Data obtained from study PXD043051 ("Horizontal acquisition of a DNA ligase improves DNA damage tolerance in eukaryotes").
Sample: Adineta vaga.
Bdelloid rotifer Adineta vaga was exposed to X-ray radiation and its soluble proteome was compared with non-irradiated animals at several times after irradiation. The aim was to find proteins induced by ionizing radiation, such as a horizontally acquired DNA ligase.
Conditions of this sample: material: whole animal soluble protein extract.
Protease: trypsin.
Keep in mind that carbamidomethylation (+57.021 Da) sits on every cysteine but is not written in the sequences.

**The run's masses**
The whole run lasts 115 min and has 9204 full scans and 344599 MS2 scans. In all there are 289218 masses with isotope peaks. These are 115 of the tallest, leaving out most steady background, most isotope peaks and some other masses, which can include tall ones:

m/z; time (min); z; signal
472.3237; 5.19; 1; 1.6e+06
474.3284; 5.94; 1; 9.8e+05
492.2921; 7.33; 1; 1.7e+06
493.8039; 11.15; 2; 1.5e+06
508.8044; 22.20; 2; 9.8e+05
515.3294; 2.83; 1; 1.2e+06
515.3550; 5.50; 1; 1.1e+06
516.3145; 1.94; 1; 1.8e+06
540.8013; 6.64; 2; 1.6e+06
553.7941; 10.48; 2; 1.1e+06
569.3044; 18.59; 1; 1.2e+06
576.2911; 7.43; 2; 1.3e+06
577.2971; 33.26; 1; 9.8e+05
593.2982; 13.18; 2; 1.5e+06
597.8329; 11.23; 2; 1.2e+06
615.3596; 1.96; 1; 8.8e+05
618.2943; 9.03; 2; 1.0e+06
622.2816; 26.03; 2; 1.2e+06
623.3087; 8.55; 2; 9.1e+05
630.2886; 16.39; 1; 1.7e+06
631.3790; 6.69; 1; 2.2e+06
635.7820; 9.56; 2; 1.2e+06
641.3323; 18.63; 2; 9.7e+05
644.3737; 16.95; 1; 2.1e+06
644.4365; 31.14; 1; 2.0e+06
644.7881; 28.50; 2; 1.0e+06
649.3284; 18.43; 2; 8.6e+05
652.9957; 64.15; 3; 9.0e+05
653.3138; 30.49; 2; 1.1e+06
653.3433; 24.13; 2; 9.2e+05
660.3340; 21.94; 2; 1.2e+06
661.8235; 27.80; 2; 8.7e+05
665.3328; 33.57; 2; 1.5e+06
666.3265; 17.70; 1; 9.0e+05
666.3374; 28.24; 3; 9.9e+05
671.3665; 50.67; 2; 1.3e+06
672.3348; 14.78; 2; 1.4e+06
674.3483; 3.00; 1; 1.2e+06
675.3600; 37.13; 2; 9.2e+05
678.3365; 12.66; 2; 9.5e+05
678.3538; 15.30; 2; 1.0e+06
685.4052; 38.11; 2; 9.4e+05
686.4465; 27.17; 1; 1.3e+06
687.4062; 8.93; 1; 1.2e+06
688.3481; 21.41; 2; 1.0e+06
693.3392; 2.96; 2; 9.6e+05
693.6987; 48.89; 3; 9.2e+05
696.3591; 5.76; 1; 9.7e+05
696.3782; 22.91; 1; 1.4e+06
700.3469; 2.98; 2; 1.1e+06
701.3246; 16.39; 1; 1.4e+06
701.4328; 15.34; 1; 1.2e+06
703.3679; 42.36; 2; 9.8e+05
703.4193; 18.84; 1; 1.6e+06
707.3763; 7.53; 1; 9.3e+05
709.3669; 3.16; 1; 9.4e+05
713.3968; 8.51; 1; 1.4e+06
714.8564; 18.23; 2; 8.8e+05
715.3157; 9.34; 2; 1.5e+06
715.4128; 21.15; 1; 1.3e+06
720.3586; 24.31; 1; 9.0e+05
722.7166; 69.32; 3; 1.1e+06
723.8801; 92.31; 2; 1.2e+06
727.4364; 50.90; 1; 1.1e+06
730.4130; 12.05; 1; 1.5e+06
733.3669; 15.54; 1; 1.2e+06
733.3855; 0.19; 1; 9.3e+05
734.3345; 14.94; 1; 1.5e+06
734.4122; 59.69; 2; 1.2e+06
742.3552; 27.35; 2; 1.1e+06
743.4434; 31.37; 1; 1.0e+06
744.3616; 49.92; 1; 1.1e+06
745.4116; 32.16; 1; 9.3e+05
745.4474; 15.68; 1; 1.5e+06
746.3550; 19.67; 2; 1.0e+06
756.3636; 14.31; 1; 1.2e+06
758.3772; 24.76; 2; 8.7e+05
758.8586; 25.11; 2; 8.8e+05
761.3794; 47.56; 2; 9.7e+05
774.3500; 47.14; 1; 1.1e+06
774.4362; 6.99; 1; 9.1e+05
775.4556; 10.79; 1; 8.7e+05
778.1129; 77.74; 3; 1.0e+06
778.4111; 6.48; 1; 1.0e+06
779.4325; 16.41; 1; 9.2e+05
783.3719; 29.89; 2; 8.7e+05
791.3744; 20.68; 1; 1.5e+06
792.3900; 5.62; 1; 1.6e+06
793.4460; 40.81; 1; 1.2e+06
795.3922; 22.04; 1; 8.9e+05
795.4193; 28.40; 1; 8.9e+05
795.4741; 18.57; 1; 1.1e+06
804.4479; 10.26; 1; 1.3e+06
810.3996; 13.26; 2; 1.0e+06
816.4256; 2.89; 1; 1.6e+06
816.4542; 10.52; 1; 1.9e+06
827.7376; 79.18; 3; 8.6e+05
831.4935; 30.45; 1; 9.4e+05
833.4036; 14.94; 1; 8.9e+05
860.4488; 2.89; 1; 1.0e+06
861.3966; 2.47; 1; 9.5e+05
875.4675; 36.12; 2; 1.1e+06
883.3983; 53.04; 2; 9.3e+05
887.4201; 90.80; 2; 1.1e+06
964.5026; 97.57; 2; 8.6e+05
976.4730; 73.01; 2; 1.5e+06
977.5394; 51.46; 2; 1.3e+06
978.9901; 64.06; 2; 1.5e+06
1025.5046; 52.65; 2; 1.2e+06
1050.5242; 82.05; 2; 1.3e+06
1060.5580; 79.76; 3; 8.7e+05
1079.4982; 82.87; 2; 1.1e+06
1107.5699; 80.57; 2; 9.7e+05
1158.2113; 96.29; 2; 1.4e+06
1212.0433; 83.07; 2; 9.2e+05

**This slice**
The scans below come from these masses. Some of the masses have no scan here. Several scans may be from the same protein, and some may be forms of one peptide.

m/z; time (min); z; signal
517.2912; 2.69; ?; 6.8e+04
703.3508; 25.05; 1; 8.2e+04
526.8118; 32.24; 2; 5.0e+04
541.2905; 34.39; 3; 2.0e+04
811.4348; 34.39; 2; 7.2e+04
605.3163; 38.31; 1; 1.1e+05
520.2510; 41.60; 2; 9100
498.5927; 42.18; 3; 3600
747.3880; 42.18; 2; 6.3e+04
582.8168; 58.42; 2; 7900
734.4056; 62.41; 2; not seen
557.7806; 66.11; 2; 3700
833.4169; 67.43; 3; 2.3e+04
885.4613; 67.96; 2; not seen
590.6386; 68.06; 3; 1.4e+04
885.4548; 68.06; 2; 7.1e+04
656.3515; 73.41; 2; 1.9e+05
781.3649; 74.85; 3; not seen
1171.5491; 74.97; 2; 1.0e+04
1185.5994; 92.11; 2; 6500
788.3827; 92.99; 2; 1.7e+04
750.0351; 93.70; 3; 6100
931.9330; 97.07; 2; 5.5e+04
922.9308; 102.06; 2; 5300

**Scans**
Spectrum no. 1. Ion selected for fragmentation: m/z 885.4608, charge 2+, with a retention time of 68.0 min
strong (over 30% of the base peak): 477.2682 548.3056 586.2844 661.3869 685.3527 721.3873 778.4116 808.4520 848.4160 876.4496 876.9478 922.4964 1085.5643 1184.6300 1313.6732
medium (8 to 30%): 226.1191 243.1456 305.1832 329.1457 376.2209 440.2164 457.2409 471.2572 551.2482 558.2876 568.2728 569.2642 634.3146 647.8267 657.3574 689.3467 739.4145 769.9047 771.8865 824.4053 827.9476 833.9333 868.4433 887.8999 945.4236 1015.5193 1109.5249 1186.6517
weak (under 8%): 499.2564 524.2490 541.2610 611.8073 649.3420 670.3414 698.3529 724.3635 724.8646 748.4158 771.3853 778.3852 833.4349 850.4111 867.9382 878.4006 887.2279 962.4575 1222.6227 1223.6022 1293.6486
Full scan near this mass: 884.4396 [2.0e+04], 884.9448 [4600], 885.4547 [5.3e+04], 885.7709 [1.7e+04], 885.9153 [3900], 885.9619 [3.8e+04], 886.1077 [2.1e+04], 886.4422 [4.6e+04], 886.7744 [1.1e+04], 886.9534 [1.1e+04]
Ions assigned:
586.2844	b5
1085.5643	y10
685.3527	b6
876.9478	p-NH3++
922.4964	y9
477.2682	y5
548.3056	y6
808.4520	y8
661.3869	y7
1184.6300	y11
876.4496	p-H2O++
848.4160	b7
827.9476	y15++
457.2409	internal-NKDV
305.1832	y3
568.2728	b5-H2O
569.2642	b5-NH3
376.2209	y4
243.1456	internal-NK
689.3467	b12-NH3++
657.3574	a6
1109.5249	b9
945.4236	b8-NH3
558.2876	a5
471.2572	b4
724.8646	b13-NH3++
611.8073	b10++
1293.6486	b11
962.4575	b8
724.3635	b13-H2O++
1222.6227	b10
524.2490	internal-VYNF
Top candidate: DINKDVYNFLATASAK, 0.75; else another sequence or form, 0.25

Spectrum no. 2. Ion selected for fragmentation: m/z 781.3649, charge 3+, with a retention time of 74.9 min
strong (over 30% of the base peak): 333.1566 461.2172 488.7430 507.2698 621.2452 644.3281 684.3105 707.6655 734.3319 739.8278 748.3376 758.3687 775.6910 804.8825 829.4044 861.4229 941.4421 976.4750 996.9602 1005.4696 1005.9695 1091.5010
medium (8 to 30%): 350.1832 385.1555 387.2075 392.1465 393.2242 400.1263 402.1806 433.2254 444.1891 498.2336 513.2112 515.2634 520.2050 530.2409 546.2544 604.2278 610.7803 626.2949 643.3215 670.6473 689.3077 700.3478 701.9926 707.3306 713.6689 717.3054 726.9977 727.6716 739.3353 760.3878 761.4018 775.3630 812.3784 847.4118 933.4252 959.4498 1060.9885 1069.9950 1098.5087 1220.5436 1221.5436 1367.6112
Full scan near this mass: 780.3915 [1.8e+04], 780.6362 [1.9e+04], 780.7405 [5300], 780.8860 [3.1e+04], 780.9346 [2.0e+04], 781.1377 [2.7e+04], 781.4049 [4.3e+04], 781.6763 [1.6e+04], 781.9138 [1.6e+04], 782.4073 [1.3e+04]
Ions assigned:
748.3376	y12++
941.4421	y15++
804.8825	y13++
684.3105	y11++
1005.9695	y16++ isotope
739.8278	y12-NH3++
861.4229	y14++
758.3687	y6
829.4044	y7
996.9602	y16-NH3++
734.3319	b6
644.3281	y5
333.1566	b3
461.2172	b4
621.2452	b5
1091.5010	y9
775.6910	p-NH3+++
976.4750	y8
507.2698	y4
1005.4696	y16++
488.7430	y8++
739.3353	y12-H2O++
847.4118	b7
402.1806	internal-QCL
1367.6112	y11
610.7803	y10++
1221.5436	y10 isotope
546.2544	y9++
515.2634	internal-QCLI
717.3054	b6-NH3
1220.5436	y10
392.1465	internal-FED
670.6473	y16+++
520.2050	internal-QFED
530.2409	internal-QQCL
387.2075	internal-CLI
393.2242	y3
812.3784	y7-NH3
1060.9885	y17-NH3++
775.3630	p-H2O+++
959.4498	y8-NH3
444.1891	b4-NH3
Top candidate: FGQQCLIQFEDFANHNAFR, 0.99
Source protein: Malic enzyme (IZO911_LOCUS6413, A0A818HFW8, Adineta steineri)

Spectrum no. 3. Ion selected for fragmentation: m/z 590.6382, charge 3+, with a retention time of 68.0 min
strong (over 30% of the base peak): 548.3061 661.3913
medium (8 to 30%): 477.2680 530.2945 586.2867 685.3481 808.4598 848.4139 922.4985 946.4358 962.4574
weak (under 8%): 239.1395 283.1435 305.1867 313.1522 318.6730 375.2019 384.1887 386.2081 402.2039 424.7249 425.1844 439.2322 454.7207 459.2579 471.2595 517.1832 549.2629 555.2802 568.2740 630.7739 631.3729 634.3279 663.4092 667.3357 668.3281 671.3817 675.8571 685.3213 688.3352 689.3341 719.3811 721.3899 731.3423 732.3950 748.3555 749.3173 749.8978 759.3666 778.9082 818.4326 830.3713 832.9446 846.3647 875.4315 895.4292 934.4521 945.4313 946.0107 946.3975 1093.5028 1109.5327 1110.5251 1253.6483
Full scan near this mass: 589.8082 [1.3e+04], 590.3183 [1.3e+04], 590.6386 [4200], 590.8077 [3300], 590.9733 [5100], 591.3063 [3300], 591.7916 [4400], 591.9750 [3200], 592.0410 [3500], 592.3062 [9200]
Ions assigned:
548.3061	y6
661.3913	y7
477.2680	y5
848.4139	b7
586.2867	b5
962.4574	b8
808.4598	y8
685.3481	b6
922.4985	y9
530.2945	y6-H2O
568.2740	b5-H2O
375.2019	internal-NFL
1109.5327	b9
668.3281	b6-NH3
945.4313	b8-NH3
305.1867	y3
667.3357	b6-H2O
425.1844	internal-YNF
239.1395	y5++
471.2595	b4
689.3341	b12-NH3++
459.2579	y5-H2O
Top candidate: DINKDVYNFLATASAK, 0.75; else another sequence or form, 0.25

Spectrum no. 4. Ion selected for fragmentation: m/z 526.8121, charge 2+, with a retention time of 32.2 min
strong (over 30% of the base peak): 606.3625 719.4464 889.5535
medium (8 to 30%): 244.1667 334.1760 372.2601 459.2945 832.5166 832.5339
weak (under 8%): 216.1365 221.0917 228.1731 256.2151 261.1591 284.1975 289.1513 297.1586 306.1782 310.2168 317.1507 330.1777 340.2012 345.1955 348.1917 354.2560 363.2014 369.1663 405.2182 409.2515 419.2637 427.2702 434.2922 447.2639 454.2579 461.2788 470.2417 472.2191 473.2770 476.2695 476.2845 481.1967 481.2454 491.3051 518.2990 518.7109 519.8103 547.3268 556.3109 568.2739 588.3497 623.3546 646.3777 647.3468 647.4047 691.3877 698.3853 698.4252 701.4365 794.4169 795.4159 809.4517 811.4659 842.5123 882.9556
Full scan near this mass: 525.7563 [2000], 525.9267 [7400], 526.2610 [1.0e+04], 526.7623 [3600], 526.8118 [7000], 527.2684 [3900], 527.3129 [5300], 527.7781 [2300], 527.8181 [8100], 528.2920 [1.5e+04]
Ions assigned:
606.3625	y5
719.4464	y6
889.5535	y8
334.1760	b3
459.2945	y4
832.5339	y7
372.2601	y3
244.1667	y2
284.1975	internal-GLI
363.2014	internal-FSK
221.0917	b2
216.1365	internal-SK
419.2637	a4
476.2845	internal-IFSK
701.4365	y6-H2O
588.3497	y5-H2O
518.2990	p-NH3++
447.2639	b4
261.1591	internal-IF
348.1917	internal-IFS
345.1955	internal-FSK-H2O
306.1782	a3
461.2788	internal-LIFS
809.4517	b7
Top candidate: YGLIFSKPK, 0.99
Source protein: Malic enzyme (IZO911_LOCUS6413, A0A818HFW8, Adineta steineri)

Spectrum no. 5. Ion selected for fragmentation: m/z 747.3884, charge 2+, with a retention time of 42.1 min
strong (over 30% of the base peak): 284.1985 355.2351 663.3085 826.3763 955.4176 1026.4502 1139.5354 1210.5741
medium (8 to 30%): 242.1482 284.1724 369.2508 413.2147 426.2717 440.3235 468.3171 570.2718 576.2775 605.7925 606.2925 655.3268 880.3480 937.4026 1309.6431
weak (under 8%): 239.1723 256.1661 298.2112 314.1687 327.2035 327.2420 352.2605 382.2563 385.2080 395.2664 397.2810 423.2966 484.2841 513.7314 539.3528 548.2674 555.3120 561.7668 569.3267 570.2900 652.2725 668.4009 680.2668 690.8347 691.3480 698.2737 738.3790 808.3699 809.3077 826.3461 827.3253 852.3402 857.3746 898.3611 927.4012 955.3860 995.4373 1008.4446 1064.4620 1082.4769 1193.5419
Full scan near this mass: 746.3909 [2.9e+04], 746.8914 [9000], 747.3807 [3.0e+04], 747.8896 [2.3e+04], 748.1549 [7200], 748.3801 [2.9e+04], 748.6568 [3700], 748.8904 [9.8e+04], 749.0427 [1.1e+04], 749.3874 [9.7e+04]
Ions assigned:
1026.4502	y8
955.4176	y7
1139.5354	y9
826.3763	y6
1210.5741	y10
355.2351	b4
663.3085	y5
284.1985	b3
655.3268	y11++
440.3235	a5
937.4026	y7-H2O
570.2718	y9++
606.2925	y10++ isotope
576.2775	y4
605.7925	y10++
1309.6431	y11
413.2147	y3
284.1724	y2
242.1482	internal-AVA
468.3171	b5
690.8347	y12++
1008.4446	y8-H2O
327.2420	a4
668.4009	b7
539.3528	b6
513.7314	y8++
385.2080	internal-ALAE
314.1687	internal-LAE
738.3790	p-H2O++
1193.5419	y10-NH3
256.1661	internal-ALA
808.3699	y6-H2O
561.7668	y9-NH3++
Top candidate: IAVALAEYSYEHK, 0.99
Source protein: Malic enzyme (IZO911_LOCUS6413, A0A818HFW8, Adineta steineri)

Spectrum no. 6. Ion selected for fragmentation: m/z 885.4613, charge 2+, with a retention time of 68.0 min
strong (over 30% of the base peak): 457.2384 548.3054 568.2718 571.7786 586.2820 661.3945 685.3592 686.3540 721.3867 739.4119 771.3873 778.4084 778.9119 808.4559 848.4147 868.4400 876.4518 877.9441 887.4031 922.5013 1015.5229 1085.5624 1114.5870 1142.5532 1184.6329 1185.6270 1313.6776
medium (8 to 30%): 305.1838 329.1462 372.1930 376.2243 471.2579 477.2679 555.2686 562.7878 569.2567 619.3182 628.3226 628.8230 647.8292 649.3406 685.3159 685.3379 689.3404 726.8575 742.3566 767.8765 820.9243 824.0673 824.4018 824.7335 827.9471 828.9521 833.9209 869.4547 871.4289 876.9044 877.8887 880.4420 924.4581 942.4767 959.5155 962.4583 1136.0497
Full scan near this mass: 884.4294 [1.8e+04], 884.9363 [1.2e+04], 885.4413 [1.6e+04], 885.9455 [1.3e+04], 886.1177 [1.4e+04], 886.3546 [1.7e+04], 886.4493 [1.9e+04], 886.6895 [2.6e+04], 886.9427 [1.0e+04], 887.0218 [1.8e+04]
Ions assigned:
586.2820	b5
1085.5624	y10
685.3592	b6
808.4559	y8
548.3054	y6
876.4518	p-H2O++
661.3945	y7
568.2718	b5-H2O
1185.6270	y11 isotope
922.5013	y9
457.2384	internal-NKDV
1184.6329	y11
848.4147	b7
305.1838	y3
376.2243	y4
477.2679	y5
767.8765	b14-H2O++
471.2579	b4
555.2686	b9++
827.9471	y15++
689.3404	b12-NH3++
569.2567	b5-NH3
962.4583	b8
Top candidate: DINKDVYNFLATASAK, 0.75; else another sequence or form, 0.25

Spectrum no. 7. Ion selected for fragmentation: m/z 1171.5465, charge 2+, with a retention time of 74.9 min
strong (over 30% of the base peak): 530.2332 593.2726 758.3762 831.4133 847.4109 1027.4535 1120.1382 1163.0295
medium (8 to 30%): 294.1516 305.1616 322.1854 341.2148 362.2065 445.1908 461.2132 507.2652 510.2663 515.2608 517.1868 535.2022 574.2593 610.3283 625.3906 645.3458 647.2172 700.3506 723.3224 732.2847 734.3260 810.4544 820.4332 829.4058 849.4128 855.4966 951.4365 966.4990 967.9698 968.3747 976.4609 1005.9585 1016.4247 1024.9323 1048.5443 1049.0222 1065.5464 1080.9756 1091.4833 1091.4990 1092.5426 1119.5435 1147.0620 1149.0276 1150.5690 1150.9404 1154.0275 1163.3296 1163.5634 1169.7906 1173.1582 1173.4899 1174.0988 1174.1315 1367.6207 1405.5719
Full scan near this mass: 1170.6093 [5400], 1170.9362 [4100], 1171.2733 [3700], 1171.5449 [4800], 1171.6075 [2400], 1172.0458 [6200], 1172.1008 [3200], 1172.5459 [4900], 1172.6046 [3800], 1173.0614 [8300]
Same neutral mass as scan 2, at another charge and at about the same time. Shared peaks include scan 2's b6, b7, y4, y6, y7, y8, y9 and y11.
Ions assigned:
1163.0295	p-NH3++
847.4109	b7
758.3762	y6
507.2652	y4
322.1854	y2
461.2132	b4
976.4609	y8
515.2608	internal-QCLI
1367.6207	y11
305.1616	a3
829.4058	y7
1091.4990	y9
734.3260	b6
Top candidate: FGQQCLIQFEDFANHNAFR, 0.99
Source protein: Malic enzyme (IZO911_LOCUS6413, A0A818HFW8, Adineta steineri)

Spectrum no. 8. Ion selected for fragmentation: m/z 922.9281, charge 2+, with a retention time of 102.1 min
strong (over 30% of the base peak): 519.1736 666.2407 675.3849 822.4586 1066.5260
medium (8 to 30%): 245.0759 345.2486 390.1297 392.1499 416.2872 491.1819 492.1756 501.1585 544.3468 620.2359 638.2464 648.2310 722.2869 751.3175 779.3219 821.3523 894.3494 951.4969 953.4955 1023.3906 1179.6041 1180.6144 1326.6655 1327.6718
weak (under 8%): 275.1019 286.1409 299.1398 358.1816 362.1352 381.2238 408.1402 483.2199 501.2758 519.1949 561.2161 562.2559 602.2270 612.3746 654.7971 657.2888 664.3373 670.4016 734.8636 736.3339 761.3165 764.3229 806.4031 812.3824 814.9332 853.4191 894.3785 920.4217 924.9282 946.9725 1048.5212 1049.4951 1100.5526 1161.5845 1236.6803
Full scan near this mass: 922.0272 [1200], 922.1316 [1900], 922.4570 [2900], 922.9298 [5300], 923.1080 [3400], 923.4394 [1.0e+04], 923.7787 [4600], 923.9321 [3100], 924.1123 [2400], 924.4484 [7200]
Ions assigned:
519.1736	b4
666.2407	b5
1066.5260	y9
675.3849	y6
822.4586	y7
390.1297	b3
779.3219	b6
1180.6144	y10 isotope
1179.6041	y10
245.0759	internal-DE
638.2464	a5
951.4969	y8
544.3468	y5
1023.3906	b8
416.2872	y4
648.2310	b5-H2O
1327.6718	y11 isotope
345.2486	y3
501.1585	b4-H2O
894.3494	b7
1326.6655	y11
1048.5212	y9-H2O
275.1019	b2
1161.5845	y10-H2O
362.1352	a3
1049.4951	y9-NH3
761.3165	b6-H2O
408.1402	internal-YDE
Top candidate: [Glu->pyro-Glu]-EYDEFIDEFMQAVVK, 0.75; else another sequence or form, 0.25
Source protein: Malic enzyme (IZO911_LOCUS6413, A0A818HFW8, Adineta steineri), if the peptide is right

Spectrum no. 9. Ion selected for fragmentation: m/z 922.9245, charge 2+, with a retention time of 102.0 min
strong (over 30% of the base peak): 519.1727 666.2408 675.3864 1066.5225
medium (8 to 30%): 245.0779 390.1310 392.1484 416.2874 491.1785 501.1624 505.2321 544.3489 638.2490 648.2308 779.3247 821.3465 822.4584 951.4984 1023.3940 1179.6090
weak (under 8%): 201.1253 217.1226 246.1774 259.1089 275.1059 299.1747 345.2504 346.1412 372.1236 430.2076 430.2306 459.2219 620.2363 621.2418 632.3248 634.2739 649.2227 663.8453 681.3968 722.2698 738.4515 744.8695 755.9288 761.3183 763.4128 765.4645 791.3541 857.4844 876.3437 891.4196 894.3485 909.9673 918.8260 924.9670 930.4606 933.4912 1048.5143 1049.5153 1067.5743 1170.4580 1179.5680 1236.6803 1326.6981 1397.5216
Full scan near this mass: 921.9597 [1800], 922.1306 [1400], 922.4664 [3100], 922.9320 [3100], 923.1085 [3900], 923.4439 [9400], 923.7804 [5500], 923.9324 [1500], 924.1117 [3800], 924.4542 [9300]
Ions assigned:
519.1727	b4
666.2408	b5
1066.5225	y9
675.3864	y6
1179.6090	y10
390.1310	b3
822.4584	y7
779.3247	b6
638.2490	a5
491.1785	a4
951.4984	y8
544.3489	y5
648.2308	b5-H2O
416.2874	y4
245.0779	internal-DE
392.1484	internal-DEF
501.1624	b4-H2O
505.2321	internal-DEFI
1023.3940	b8
933.4912	y8-H2O
1170.4580	b9
663.8453	y11++
345.2504	y3
275.1059	b2
761.3183	b6-H2O
894.3485	b7
1049.5153	y9-H2O isotope
372.1236	b3-H2O
876.3437	b7-H2O
1048.5143	y9-H2O
246.1774	y2
Top candidate: [Glu->pyro-Glu]-EYDEFIDEFMQAVVK, 0.75; else another sequence or form, 0.25
Source protein: Malic enzyme (IZO911_LOCUS6413, A0A818HFW8, Adineta steineri), if the peptide is right

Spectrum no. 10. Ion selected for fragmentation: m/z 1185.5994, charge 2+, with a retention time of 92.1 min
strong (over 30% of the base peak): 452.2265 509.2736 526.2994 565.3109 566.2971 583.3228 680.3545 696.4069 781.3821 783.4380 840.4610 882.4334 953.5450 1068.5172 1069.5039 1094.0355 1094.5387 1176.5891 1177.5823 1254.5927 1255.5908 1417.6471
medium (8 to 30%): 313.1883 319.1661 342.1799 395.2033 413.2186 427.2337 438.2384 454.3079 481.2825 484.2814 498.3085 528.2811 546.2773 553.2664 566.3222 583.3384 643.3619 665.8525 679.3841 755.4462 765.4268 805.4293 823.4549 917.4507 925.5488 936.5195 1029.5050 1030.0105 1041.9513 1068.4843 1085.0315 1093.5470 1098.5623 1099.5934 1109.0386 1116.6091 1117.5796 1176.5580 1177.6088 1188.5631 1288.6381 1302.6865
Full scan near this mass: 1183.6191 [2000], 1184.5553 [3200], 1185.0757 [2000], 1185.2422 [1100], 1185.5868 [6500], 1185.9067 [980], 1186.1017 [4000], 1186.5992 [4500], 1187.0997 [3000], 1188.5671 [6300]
Ions assigned:
696.4069	b7
452.2265	y4
783.4380	b8
953.5450	b10
882.4334	y8
781.3821	y7
1068.5172	y9
1417.6471	y11
1255.5908	y10 isotope
566.2971	b6-NH3
1254.5927	y10
1176.5891	p-H2O++
565.3109	y5
840.4610	b9
583.3228	b6
1116.6091	b11
679.3841	b7-NH3
1302.6865	b12
413.2186	b4
395.2033	y3
936.5195	b10-NH3
755.4462	a8
925.5488	a10
342.1799	internal-QNV
765.4268	b8-H2O
Top candidate: VAQNVALSGIYWWTTDIGGYR, 0.99
Source protein: Uncharacterized protein (BJG266_LOCUS16788, A0A814HY57, Adineta steineri)

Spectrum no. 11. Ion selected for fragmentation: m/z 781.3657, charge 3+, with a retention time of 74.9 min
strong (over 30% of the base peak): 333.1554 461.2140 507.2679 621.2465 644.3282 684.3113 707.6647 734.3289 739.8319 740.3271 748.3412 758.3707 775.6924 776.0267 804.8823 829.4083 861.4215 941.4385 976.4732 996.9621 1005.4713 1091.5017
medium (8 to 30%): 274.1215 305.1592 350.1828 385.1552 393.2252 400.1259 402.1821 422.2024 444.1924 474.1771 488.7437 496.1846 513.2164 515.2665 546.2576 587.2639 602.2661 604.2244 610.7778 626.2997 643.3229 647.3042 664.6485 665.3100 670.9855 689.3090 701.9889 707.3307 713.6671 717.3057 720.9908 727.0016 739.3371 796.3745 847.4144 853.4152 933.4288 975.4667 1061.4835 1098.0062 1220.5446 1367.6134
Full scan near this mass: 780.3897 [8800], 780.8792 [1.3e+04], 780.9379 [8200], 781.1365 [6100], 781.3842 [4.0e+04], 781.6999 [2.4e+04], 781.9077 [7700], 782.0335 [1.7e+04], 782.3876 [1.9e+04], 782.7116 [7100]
Same precursor as scan 2 and at about the same time. The peaks in common include that scan's y10++, y11, y11++, y12++, y13++, y14++, y15++ and y16++.
Ions assigned:
748.3412	y12++
941.4385	y15++
804.8823	y13++
684.3113	y11++
740.3271	y12-NH3++ isotope
1005.4713	y16++
861.4215	y14++
739.8319	y12-NH3++
776.0267	p-NH3+++ isotope
829.4083	y7
758.3707	y6
333.1554	b3
644.3282	y5
734.3289	b6
461.2140	b4
996.9621	y16-NH3++
976.4732	y8
507.2679	y4
621.2465	b5
1091.5017	y9
775.6924	p-NH3+++
847.4144	b7
739.3371	y12-H2O++
1098.0062	y18++
1220.5446	y10
402.1821	internal-QCL
546.2576	y9++
610.7778	y10++
1367.6134	y11
717.3057	b6-NH3
796.3745	y13-NH3++
604.2244	b5-NH3
444.1924	b4-NH3
515.2665	internal-QCLI
488.7437	y8++
602.2661	y10-NH3++
975.4667	b8
393.2252	y3
474.1771	internal-GQQC
274.1215	internal-CL
305.1592	a3
Top candidate: FGQQCLIQFEDFANHNAFR, 0.99
Source protein: Malic enzyme (IZO911_LOCUS6413, A0A818HFW8, Adineta steineri)

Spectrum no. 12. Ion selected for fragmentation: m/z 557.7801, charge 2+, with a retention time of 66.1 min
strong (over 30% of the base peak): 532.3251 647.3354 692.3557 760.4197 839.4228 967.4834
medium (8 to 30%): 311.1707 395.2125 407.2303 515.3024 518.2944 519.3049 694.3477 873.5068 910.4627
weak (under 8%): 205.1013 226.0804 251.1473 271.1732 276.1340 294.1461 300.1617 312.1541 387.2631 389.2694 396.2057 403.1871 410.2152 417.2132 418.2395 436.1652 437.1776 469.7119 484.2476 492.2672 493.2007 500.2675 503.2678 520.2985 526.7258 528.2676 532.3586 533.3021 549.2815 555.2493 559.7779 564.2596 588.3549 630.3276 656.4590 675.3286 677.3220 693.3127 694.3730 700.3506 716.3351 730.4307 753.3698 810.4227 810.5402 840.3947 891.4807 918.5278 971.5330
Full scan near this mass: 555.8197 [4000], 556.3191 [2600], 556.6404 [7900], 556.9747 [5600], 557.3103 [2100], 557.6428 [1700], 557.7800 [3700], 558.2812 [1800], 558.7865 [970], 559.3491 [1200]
Ions assigned:
532.3251	y4
692.3557	y5
967.4834	y8
839.4228	y6
910.4627	y7
515.3024	y4-NH3
436.1652	internal-GAFC
276.1340	b3
675.3286	y5-NH3
484.2476	y8++
Top candidate: FGAFCPLFR, 0.50; else FGAFCPIFR, 0.50
I/L variants: identical fragment masses.
Source protein: Uncharacterized protein (BJG266_LOCUS16788, A0A814HY57, Adineta steineri)

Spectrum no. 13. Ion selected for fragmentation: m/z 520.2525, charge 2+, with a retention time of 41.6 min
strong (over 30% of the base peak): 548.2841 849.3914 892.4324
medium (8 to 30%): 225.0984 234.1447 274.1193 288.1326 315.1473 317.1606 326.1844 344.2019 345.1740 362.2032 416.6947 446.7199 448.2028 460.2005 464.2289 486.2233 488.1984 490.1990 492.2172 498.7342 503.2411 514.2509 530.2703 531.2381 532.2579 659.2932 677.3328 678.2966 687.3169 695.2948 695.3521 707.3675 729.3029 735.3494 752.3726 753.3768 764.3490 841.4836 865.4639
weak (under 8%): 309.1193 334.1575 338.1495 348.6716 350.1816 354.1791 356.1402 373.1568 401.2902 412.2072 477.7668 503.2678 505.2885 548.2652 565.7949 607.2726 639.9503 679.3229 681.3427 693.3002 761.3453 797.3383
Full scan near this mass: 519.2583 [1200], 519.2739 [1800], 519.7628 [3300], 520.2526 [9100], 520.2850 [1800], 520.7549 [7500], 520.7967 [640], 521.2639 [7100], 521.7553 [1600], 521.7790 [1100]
Ions assigned:
892.4324	y8
548.2841	y4
446.7199	y8++
460.2005	internal-S[Dehydrated]GFW
695.3521	y5
362.2032	y3
345.1740	y3-NH3
274.1193	internal-S[Dehydrated]GF
678.2966	b6
234.1447	y2
530.2703	y4-H2O
752.3726	y6
677.3328	y5-H2O
288.1326	b3
735.3494	y6-NH3
Top candidate: FAS[Dehydrated]GFWQSK, 0.85; else another sequence or form, 0.15
Source protein: Uncharacterized protein (BJG266_LOCUS16788, A0A814HY57, Adineta steineri)

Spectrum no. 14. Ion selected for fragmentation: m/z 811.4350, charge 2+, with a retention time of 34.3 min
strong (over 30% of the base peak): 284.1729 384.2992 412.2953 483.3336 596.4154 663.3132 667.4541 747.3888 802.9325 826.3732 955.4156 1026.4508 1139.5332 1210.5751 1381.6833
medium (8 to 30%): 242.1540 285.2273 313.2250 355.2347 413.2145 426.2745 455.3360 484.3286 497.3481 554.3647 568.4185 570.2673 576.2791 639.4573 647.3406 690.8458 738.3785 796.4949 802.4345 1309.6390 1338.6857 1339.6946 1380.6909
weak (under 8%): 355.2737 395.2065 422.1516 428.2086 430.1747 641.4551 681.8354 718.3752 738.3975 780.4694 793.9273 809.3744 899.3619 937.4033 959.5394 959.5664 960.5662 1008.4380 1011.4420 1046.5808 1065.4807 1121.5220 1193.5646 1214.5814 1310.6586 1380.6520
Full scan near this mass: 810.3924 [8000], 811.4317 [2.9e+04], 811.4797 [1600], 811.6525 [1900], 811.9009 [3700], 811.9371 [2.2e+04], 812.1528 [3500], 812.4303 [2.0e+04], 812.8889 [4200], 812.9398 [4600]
Against scan 5, the neutral mass is about 128.09 Da heavier. Recurring here: scan 5's y6, y7, y8, y9, y9++, y10, y11 and y12++. Shifted by that mass: that scan's b3 to 412.2953 (b4 here), b4 to 483.3336 (b5 here), b5 to 596.4154 (b6 here), b6 to 667.4541 (b7 here), b7 to 796.4949 (b8 here).
Ions assigned:
1026.4508	y8
1210.5751	y10
826.3732	y6
663.3132	y5
1139.5332	y9
483.3336	b5
596.4154	b6
384.2992	a4
412.2953	b4
667.4541	b7
284.1729	y2
802.9325	p-NH3++
747.3888	y13++
955.4156	y7
1381.6833	y12 isotope
455.3360	a5
796.4949	b8
1380.6909	y12
802.4345	p-H2O++
313.2250	b3
576.2791	y4
1309.6390	y11
568.4185	a6
285.2273	a3
413.2145	y3
690.8458	y12++
639.4573	a7
738.3785	b13++
1339.6946	b12 isotope
1338.6857	b12
355.2347	internal-IAVA
570.2673	y9++
1046.5808	b10
960.5662	b9 isotope
430.1747	internal-YEH
1193.5646	y10-NH3
1121.5220	y9-H2O
395.2065	y3-H2O
959.5664	b9
681.8354	y12-H2O++
1008.4380	y8-H2O
937.4033	y7-H2O
Top candidate: KIAVALAEYSYEHK, 0.99
Source protein: Malic enzyme (IZO911_LOCUS6413, A0A818HFW8, Adineta steineri)

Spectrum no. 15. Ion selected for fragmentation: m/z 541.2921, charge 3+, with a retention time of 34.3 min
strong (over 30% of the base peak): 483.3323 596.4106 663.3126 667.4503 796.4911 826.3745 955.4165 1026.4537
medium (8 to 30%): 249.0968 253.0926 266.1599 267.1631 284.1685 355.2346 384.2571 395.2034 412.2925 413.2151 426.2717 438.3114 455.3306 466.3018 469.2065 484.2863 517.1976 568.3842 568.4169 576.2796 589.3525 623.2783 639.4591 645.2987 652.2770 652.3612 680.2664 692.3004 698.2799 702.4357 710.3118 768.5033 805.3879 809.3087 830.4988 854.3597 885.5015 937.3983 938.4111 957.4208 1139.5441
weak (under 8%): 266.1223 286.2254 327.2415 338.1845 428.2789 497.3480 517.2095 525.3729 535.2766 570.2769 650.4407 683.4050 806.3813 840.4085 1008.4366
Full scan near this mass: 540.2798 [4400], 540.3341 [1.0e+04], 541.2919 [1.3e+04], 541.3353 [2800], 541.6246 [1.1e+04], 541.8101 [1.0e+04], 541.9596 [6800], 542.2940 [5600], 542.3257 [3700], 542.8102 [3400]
The same neutral mass as scan 14, at another charge and at about the same time. Shared peaks include scan 14's y3, y4, y5, y6, y7, y8, y9 and y9++.
Ions assigned:
663.3126	y5
826.3745	y6
483.3323	b5
596.4106	b6
1026.4537	y8
796.4911	b8
667.4503	b7
955.4165	y7
576.2796	y4
284.1685	y2
413.2151	y3
355.2346	internal-IAVA
395.2034	y3-H2O
568.4169	a6
466.3018	b5-NH3
412.2925	b4
645.2987	y5-H2O
469.2065	y7-H2O++
937.3983	y7-H2O
639.4591	a7
768.5033	a8
1139.5441	y9
266.1599	y2-H2O
1008.4366	y8-H2O
570.2769	y9++
Top candidate: KIAVALAEYSYEHK, 0.99
Source protein: Malic enzyme (IZO911_LOCUS6413, A0A818HFW8, Adineta steineri)

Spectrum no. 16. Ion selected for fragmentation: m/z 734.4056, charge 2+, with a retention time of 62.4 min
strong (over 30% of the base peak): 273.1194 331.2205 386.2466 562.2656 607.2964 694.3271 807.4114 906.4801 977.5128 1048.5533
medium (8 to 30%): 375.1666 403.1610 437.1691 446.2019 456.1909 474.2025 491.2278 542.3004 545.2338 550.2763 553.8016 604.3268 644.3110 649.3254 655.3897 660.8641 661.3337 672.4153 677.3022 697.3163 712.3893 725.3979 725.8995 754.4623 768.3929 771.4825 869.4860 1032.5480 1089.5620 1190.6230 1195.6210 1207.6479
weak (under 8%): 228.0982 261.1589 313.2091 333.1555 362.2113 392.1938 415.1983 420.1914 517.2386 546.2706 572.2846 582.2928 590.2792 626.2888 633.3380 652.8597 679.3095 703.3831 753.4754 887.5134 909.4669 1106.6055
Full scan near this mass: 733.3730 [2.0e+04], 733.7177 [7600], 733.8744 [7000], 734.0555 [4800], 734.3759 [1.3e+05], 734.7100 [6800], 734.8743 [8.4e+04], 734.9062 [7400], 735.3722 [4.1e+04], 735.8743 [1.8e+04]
Ions assigned:
331.2205	y2
386.2466	y6++
604.3268	y10++
697.3163	b6
771.4825	y6
725.8995	p-NH3++
437.1691	internal-TGYD
672.4153	y5
1089.5620	y9-NH3
553.8016	y9++
1190.6230	y10-NH3
660.8641	y11++
869.4860	y7-NH3
542.3004	y4-NH3
1032.5480	y8-NH3
655.3897	y5-NH3
725.3979	p-H2O++
754.4623	y6-NH3
1207.6479	y10
679.3095	b6-H2O
753.4754	y6-H2O
582.2928	b5
313.2091	y2-H2O
261.1589	b2
1106.6055	y9
909.4669	b8
362.2113	b3
Top candidate: FLTGYDVLLDRR, 0.99
Source protein: Malic enzyme (IZO911_LOCUS6413, A0A818HFW8, Adineta steineri)
Further peaks fit a co-eluting peptide: SNAFAAVISGNFNR (2+, m/z 734.37): b3 273.1194, b4 420.1914, b5 491.2278, y4 550.2763, b6 562.2656, y5 607.2964, b7 661.3337, y6 694.3271, y7 807.4114, y8 906.4801, y9 977.5128, y10 1048.5533, y11 1195.6210

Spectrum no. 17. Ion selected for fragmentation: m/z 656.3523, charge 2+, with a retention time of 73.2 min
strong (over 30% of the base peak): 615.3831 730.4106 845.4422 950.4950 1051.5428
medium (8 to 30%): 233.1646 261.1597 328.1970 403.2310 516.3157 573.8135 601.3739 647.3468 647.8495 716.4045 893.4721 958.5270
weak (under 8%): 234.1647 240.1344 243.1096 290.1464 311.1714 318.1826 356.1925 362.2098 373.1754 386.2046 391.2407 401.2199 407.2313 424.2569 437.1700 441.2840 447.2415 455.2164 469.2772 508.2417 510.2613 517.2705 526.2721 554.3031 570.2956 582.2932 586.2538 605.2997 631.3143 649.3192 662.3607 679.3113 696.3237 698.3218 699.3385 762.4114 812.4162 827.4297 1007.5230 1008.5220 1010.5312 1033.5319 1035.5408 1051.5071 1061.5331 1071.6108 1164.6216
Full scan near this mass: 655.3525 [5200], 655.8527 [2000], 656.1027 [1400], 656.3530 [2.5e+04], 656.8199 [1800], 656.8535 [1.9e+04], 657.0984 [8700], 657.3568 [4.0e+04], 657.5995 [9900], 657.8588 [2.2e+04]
Compared with scan 16, the neutral mass is about 156.11 Da lighter. The peaks in common include that scan's b2, b3 and b5. Shifted by that mass, divided by the ion's charge: that scan's y5 to 516.3157 (y4 here), y6 to 615.3831 (y5 here), y9 to 950.4950 (y8 here), y10 to 1051.5428 (y9 here), y10++ to 526.2721 (y9++ here).
Ions assigned:
1051.5428	y9
950.4950	y8
730.4106	y6
615.3831	y5
516.3157	y4
893.4721	y7
233.1646	a2
647.8495	p-H2O++ isotope
403.2310	y3
647.3468	p-H2O++
261.1597	b2
573.8135	y10-H2O++
1033.5319	y9-H2O
437.1700	internal-TGYD
362.2098	b3
1164.6216	y10
517.2705	y9-H2O++
386.2046	y3-NH3
526.2721	y9++
401.2199	b4-H2O
290.1464	y2
447.2415	y7++
679.3113	b6-H2O
582.2932	b5
Top candidate: FLTGYDVLLDR, 0.99
Source protein: Malic enzyme (IZO911_LOCUS6413, A0A818HFW8, Adineta steineri)

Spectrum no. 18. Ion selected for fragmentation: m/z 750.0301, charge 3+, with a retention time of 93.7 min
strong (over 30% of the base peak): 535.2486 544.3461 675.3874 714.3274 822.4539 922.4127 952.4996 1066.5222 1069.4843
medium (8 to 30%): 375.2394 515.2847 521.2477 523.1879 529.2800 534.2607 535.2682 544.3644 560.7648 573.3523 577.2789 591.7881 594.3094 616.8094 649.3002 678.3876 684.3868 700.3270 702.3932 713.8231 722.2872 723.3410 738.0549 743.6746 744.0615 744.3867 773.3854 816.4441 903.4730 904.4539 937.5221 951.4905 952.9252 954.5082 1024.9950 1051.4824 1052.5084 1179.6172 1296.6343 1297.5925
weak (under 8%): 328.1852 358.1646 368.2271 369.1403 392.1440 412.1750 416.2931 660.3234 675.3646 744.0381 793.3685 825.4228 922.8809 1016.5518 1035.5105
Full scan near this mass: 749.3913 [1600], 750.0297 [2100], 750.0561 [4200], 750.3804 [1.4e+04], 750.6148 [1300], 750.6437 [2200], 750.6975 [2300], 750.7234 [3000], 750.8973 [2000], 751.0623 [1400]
Ions assigned:
1066.5222	y9
1069.4843	b9
675.3874	y6
922.4127	b8
822.4539	y7
544.3461	y5
535.2486	b9++
714.3274	b12++ isotope
649.3002	b11++
951.4905	y8
713.8231	b12++
591.7881	b10++
1297.5925	b11
1179.6172	y10
515.2847	b5
1051.4824	b18++
523.1879	internal-DEFM
392.1440	internal-DEF
368.2271	b4-H2O
744.0381	p-H2O+++
416.2931	y4
793.3685	b7
Top candidate: VTGKEYDEFIDEFMQAVVK, 0.99
Source protein: Malic enzyme (IZO911_LOCUS6413, A0A818HFW8, Adineta steineri)

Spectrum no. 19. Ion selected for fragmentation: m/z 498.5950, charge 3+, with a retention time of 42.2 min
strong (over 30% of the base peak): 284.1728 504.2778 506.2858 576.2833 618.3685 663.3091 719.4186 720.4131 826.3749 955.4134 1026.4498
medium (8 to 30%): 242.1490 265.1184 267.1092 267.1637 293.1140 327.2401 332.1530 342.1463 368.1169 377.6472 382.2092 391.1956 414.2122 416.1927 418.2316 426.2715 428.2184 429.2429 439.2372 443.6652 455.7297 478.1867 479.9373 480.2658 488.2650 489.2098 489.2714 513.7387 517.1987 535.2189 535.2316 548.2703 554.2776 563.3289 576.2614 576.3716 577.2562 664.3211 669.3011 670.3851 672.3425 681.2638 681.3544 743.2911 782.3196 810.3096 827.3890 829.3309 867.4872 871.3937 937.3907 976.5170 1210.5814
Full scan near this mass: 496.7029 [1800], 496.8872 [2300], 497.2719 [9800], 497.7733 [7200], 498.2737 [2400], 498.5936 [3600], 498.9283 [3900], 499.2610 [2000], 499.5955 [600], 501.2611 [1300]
Same neutral mass as scan 5, at another charge and at about the same time. Shared peaks include scan 5's y2, y4, y5, y6, y7, y8 and y8++.
Ions assigned:
826.3749	y6
663.3091	y5
1026.4498	y8
955.4134	y7
576.2833	y4
284.1728	y2
242.1490	internal-AVA
513.7387	y8++
1210.5814	b11
937.3907	y7-H2O
332.1530	y5++
Top candidate: IAVALAEYSYEHK, 0.99
Source protein: Malic enzyme (IZO911_LOCUS6413, A0A818HFW8, Adineta steineri)

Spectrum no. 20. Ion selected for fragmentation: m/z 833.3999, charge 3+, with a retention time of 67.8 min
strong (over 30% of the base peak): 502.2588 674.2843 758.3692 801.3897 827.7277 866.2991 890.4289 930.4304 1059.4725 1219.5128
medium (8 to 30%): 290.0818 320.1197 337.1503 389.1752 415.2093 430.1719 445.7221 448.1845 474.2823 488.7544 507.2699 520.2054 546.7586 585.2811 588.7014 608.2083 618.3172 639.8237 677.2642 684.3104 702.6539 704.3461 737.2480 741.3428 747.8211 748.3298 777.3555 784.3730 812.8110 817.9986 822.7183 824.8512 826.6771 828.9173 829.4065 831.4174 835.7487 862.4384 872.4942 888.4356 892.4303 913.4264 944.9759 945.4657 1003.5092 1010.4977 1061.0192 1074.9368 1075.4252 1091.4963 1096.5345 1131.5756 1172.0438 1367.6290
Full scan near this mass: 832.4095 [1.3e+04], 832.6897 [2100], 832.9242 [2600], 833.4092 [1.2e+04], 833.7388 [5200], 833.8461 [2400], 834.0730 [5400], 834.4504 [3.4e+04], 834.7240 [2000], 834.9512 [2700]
Compared with scan 7, this peptide measures about 156.10 Da heavier. Recurring here: scan 7's y4, y6, y7, y9 and y11. Moved by the same mass: that scan's b6 to 890.4289 (b7 here), b7 to 1003.5092 (b8 here).
Ions assigned:
890.4289	b7
827.7277	p-NH3+++
758.3692	y6
502.2588	b8++
829.4065	y7
1131.5756	b9
507.2699	y4
777.3555	b6
1003.5092	b8
639.8237	b10++
748.3298	y12++
520.2054	internal-QFED
389.1752	b6++
684.3104	y11++
445.7221	b7++
1367.6290	y11
1091.4963	y9
741.3428	y6-NH3
415.2093	y7++
704.3461	b11++
862.4384	a7
Top candidate: RFGQQCLIQFEDFANHNAFR, 0.90
Source protein: Malic enzyme (IZO911_LOCUS6413, A0A818HFW8, Adineta steineri)
Further peaks fit a co-eluting peptide: DGFQCEEPDDWLR (2+, m/z 833.84): b4 448.1845, y3 474.2823, y6 801.3897, b7 866.2991, y7 930.4304, y8 1059.4725, y9 1219.5128

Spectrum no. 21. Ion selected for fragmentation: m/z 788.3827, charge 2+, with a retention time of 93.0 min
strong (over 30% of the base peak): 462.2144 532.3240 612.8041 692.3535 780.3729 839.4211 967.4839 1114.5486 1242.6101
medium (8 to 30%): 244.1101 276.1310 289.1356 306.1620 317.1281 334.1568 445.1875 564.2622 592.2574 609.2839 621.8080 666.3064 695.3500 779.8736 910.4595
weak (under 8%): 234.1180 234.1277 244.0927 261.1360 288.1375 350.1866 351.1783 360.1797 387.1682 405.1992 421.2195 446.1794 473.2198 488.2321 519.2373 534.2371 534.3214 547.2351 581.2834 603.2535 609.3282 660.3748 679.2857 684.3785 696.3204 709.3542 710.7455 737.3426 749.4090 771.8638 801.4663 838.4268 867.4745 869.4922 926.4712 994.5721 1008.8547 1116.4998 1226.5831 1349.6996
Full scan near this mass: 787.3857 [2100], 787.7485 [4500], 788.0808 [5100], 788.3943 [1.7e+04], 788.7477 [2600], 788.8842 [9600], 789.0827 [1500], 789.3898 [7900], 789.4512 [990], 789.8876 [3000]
Ions assigned:
967.4839	y8
1114.5486	y9
1242.6101	y10
839.4211	y6
532.3240	y4
462.2144	b3
692.3535	y5
780.3729	p-NH3++ isotope
910.4595	y7
445.1875	b3-NH3
779.8736	p-NH3++
306.1620	a2
621.8080	y10++
334.1568	b2
666.3064	b5
592.2574	b4-NH3
695.3500	y11++
609.2839	b4
737.3426	b6
581.2834	a4
Top candidate: WFQFGAFCPLFR, 0.70; else WFQFGAFCPIFR, 0.30
I/L variants: identical fragment masses.
Source protein: Uncharacterized protein (BJG266_LOCUS16788, A0A814HY57, Adineta steineri)

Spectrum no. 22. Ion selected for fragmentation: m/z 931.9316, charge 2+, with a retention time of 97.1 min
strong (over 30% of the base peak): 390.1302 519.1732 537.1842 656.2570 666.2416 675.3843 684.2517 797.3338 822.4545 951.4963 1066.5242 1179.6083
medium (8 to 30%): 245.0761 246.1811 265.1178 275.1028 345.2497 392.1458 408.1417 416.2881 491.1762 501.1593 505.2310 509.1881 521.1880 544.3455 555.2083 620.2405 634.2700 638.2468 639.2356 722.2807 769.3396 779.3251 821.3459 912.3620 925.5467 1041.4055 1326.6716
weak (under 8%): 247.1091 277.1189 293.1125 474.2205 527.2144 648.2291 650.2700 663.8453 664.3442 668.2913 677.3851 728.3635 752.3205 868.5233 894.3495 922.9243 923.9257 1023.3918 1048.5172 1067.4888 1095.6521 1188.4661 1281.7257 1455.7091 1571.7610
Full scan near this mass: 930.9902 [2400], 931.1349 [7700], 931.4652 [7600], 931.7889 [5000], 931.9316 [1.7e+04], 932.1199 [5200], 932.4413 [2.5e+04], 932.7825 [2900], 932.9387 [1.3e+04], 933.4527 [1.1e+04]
Relative to scan 18, the neutral mass is about 385.22 Da lighter. Shared peaks include that scan's y4, y5, y6, y7, y8, y9 and y10. Shifted by that mass: scan 18's b7 to 408.1417 (b3 here), b8 to 537.1842 (b4 here), b9 to 684.2517 (b5 here), b11 to 912.3620 (b7 here).
Ions assigned:
1066.5242	y9
684.2517	b5
1179.6083	y10
537.1842	b4
822.4545	y7
519.1732	b4-H2O
666.2416	b5-H2O
675.3843	y6
951.4963	y8
797.3338	b6
390.1302	b3-H2O
656.2570	a5
408.1417	b3
544.3455	y5
265.1178	a2
416.2881	y4
392.1458	internal-DEF
1326.6716	y11
779.3251	b6-H2O
275.1028	b2-H2O
509.1881	a4
912.3620	b7
505.2310	internal-DEFI
245.0761	internal-DE
769.3396	a6
555.2083	internal-YDEF
345.2497	y3
246.1811	y2
1041.4055	b8
1188.4661	b9
1048.5172	y9-H2O
277.1189	internal-EF
894.3495	b7-H2O
728.3635	y12++
664.3442	y11++ isotope
293.1125	b2
922.9243	p-H2O++
1023.3918	b8-H2O
663.8453	y11++
1455.7091	y12
Top candidate: EYDEFIDEFMQAVVK, 0.99
Source protein: Malic enzyme (IZO911_LOCUS6413, A0A818HFW8, Adineta steineri)

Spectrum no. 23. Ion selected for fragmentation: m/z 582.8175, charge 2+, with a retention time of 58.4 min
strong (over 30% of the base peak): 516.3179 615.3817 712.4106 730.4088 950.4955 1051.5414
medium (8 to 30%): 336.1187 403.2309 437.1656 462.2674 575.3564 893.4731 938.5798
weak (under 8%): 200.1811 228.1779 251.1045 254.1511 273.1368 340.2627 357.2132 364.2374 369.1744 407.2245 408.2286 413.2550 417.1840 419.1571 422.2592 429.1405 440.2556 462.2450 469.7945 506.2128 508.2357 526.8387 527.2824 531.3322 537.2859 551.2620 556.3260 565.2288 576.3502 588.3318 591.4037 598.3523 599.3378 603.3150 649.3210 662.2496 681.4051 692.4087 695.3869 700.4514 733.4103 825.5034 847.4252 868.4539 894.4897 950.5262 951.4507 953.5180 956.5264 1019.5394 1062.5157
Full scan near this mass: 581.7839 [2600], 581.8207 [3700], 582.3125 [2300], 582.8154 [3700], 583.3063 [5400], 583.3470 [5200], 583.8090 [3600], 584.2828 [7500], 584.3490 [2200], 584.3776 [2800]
Compared with scan 17, the neutral mass is about 147.07 Da lighter. Shared peaks include scan 17's y3, y4, y5, y6, y7, y8 and y9.
Ions assigned:
950.4955	y8
730.4088	y6
615.3817	y5
1051.5414	y9
516.3179	y4
893.4731	y7
403.2309	y3
437.1656	internal-TGYD
336.1187	internal-GYD
254.1511	b3-H2O
598.3523	y5-NH3
649.3210	b6
Top candidate: LTGYDVLLDR, 0.99
Source protein: Malic enzyme (IZO911_LOCUS6413, A0A818HFW8, Adineta steineri)

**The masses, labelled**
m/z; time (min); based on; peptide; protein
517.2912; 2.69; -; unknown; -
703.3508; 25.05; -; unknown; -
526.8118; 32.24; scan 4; YGLIFSKPK; Malic enzyme (A0A818HFW8)
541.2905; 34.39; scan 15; KIAVALAEYSYEHK; Malic enzyme (A0A818HFW8)
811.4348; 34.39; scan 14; KIAVALAEYSYEHK; Malic enzyme (A0A818HFW8)
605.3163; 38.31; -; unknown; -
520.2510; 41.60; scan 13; FAS[Dehydrated]GFWQSK; Uncharacterized protein (A0A814HY57)
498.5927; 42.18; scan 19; IAVALAEYSYEHK; Malic enzyme (A0A818HFW8)
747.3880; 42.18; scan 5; IAVALAEYSYEHK; Malic enzyme (A0A818HFW8)
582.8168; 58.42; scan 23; LTGYDVLLDR; Malic enzyme (A0A818HFW8)
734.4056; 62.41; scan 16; FLTGYDVLLDRR; Malic enzyme (A0A818HFW8)
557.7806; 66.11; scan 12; FGAFCPLFR (I or L uncertain); Uncharacterized protein (A0A814HY57)
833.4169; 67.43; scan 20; RFGQQCLIQFEDFANHNAFR; Malic enzyme (A0A818HFW8)
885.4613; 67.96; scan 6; DINKDVYNFLATASAK (uncertain); -
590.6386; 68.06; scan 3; DINKDVYNFLATASAK (uncertain); -
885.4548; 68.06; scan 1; DINKDVYNFLATASAK (uncertain); -
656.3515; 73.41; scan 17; FLTGYDVLLDR; Malic enzyme (A0A818HFW8)
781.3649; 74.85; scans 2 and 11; FGQQCLIQFEDFANHNAFR; Malic enzyme (A0A818HFW8)
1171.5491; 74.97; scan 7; FGQQCLIQFEDFANHNAFR; Malic enzyme (A0A818HFW8)
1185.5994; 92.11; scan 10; VAQNVALSGIYWWTTDIGGYR; Uncharacterized protein (A0A814HY57)
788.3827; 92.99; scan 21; WFQFGAFCPLFR (I or L uncertain); Uncharacterized protein (A0A814HY57)
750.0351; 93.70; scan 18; VTGKEYDEFIDEFMQAVVK; Malic enzyme (A0A818HFW8)
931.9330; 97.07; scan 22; EYDEFIDEFMQAVVK; Malic enzyme (A0A818HFW8)
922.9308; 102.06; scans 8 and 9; [Glu->pyro-Glu]-EYDEFIDEFMQAVVK (uncertain); Malic enzyme (A0A818HFW8), if the peptide is right

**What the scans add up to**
- Scans 2, 4, 5, 7, 11, 14, 15, 16, 17, 18, 19, 20, 22 and 23: 10 peptides of Malic enzyme (IZO911_LOCUS6413, A0A818HFW8, Adineta steineri). These scans cover residues 59-70, 160-168, 263-301 and 560-573 of its 611 residues. Scans 8 and 9 may belong here too.
- Scans 10, 12, 13 and 21: 4 peptides of Uncharacterized protein (BJG266_LOCUS16788, A0A814HY57, Adineta steineri). These scans cover residues 48-56, 273-293 and 309-320 of its 474 residues.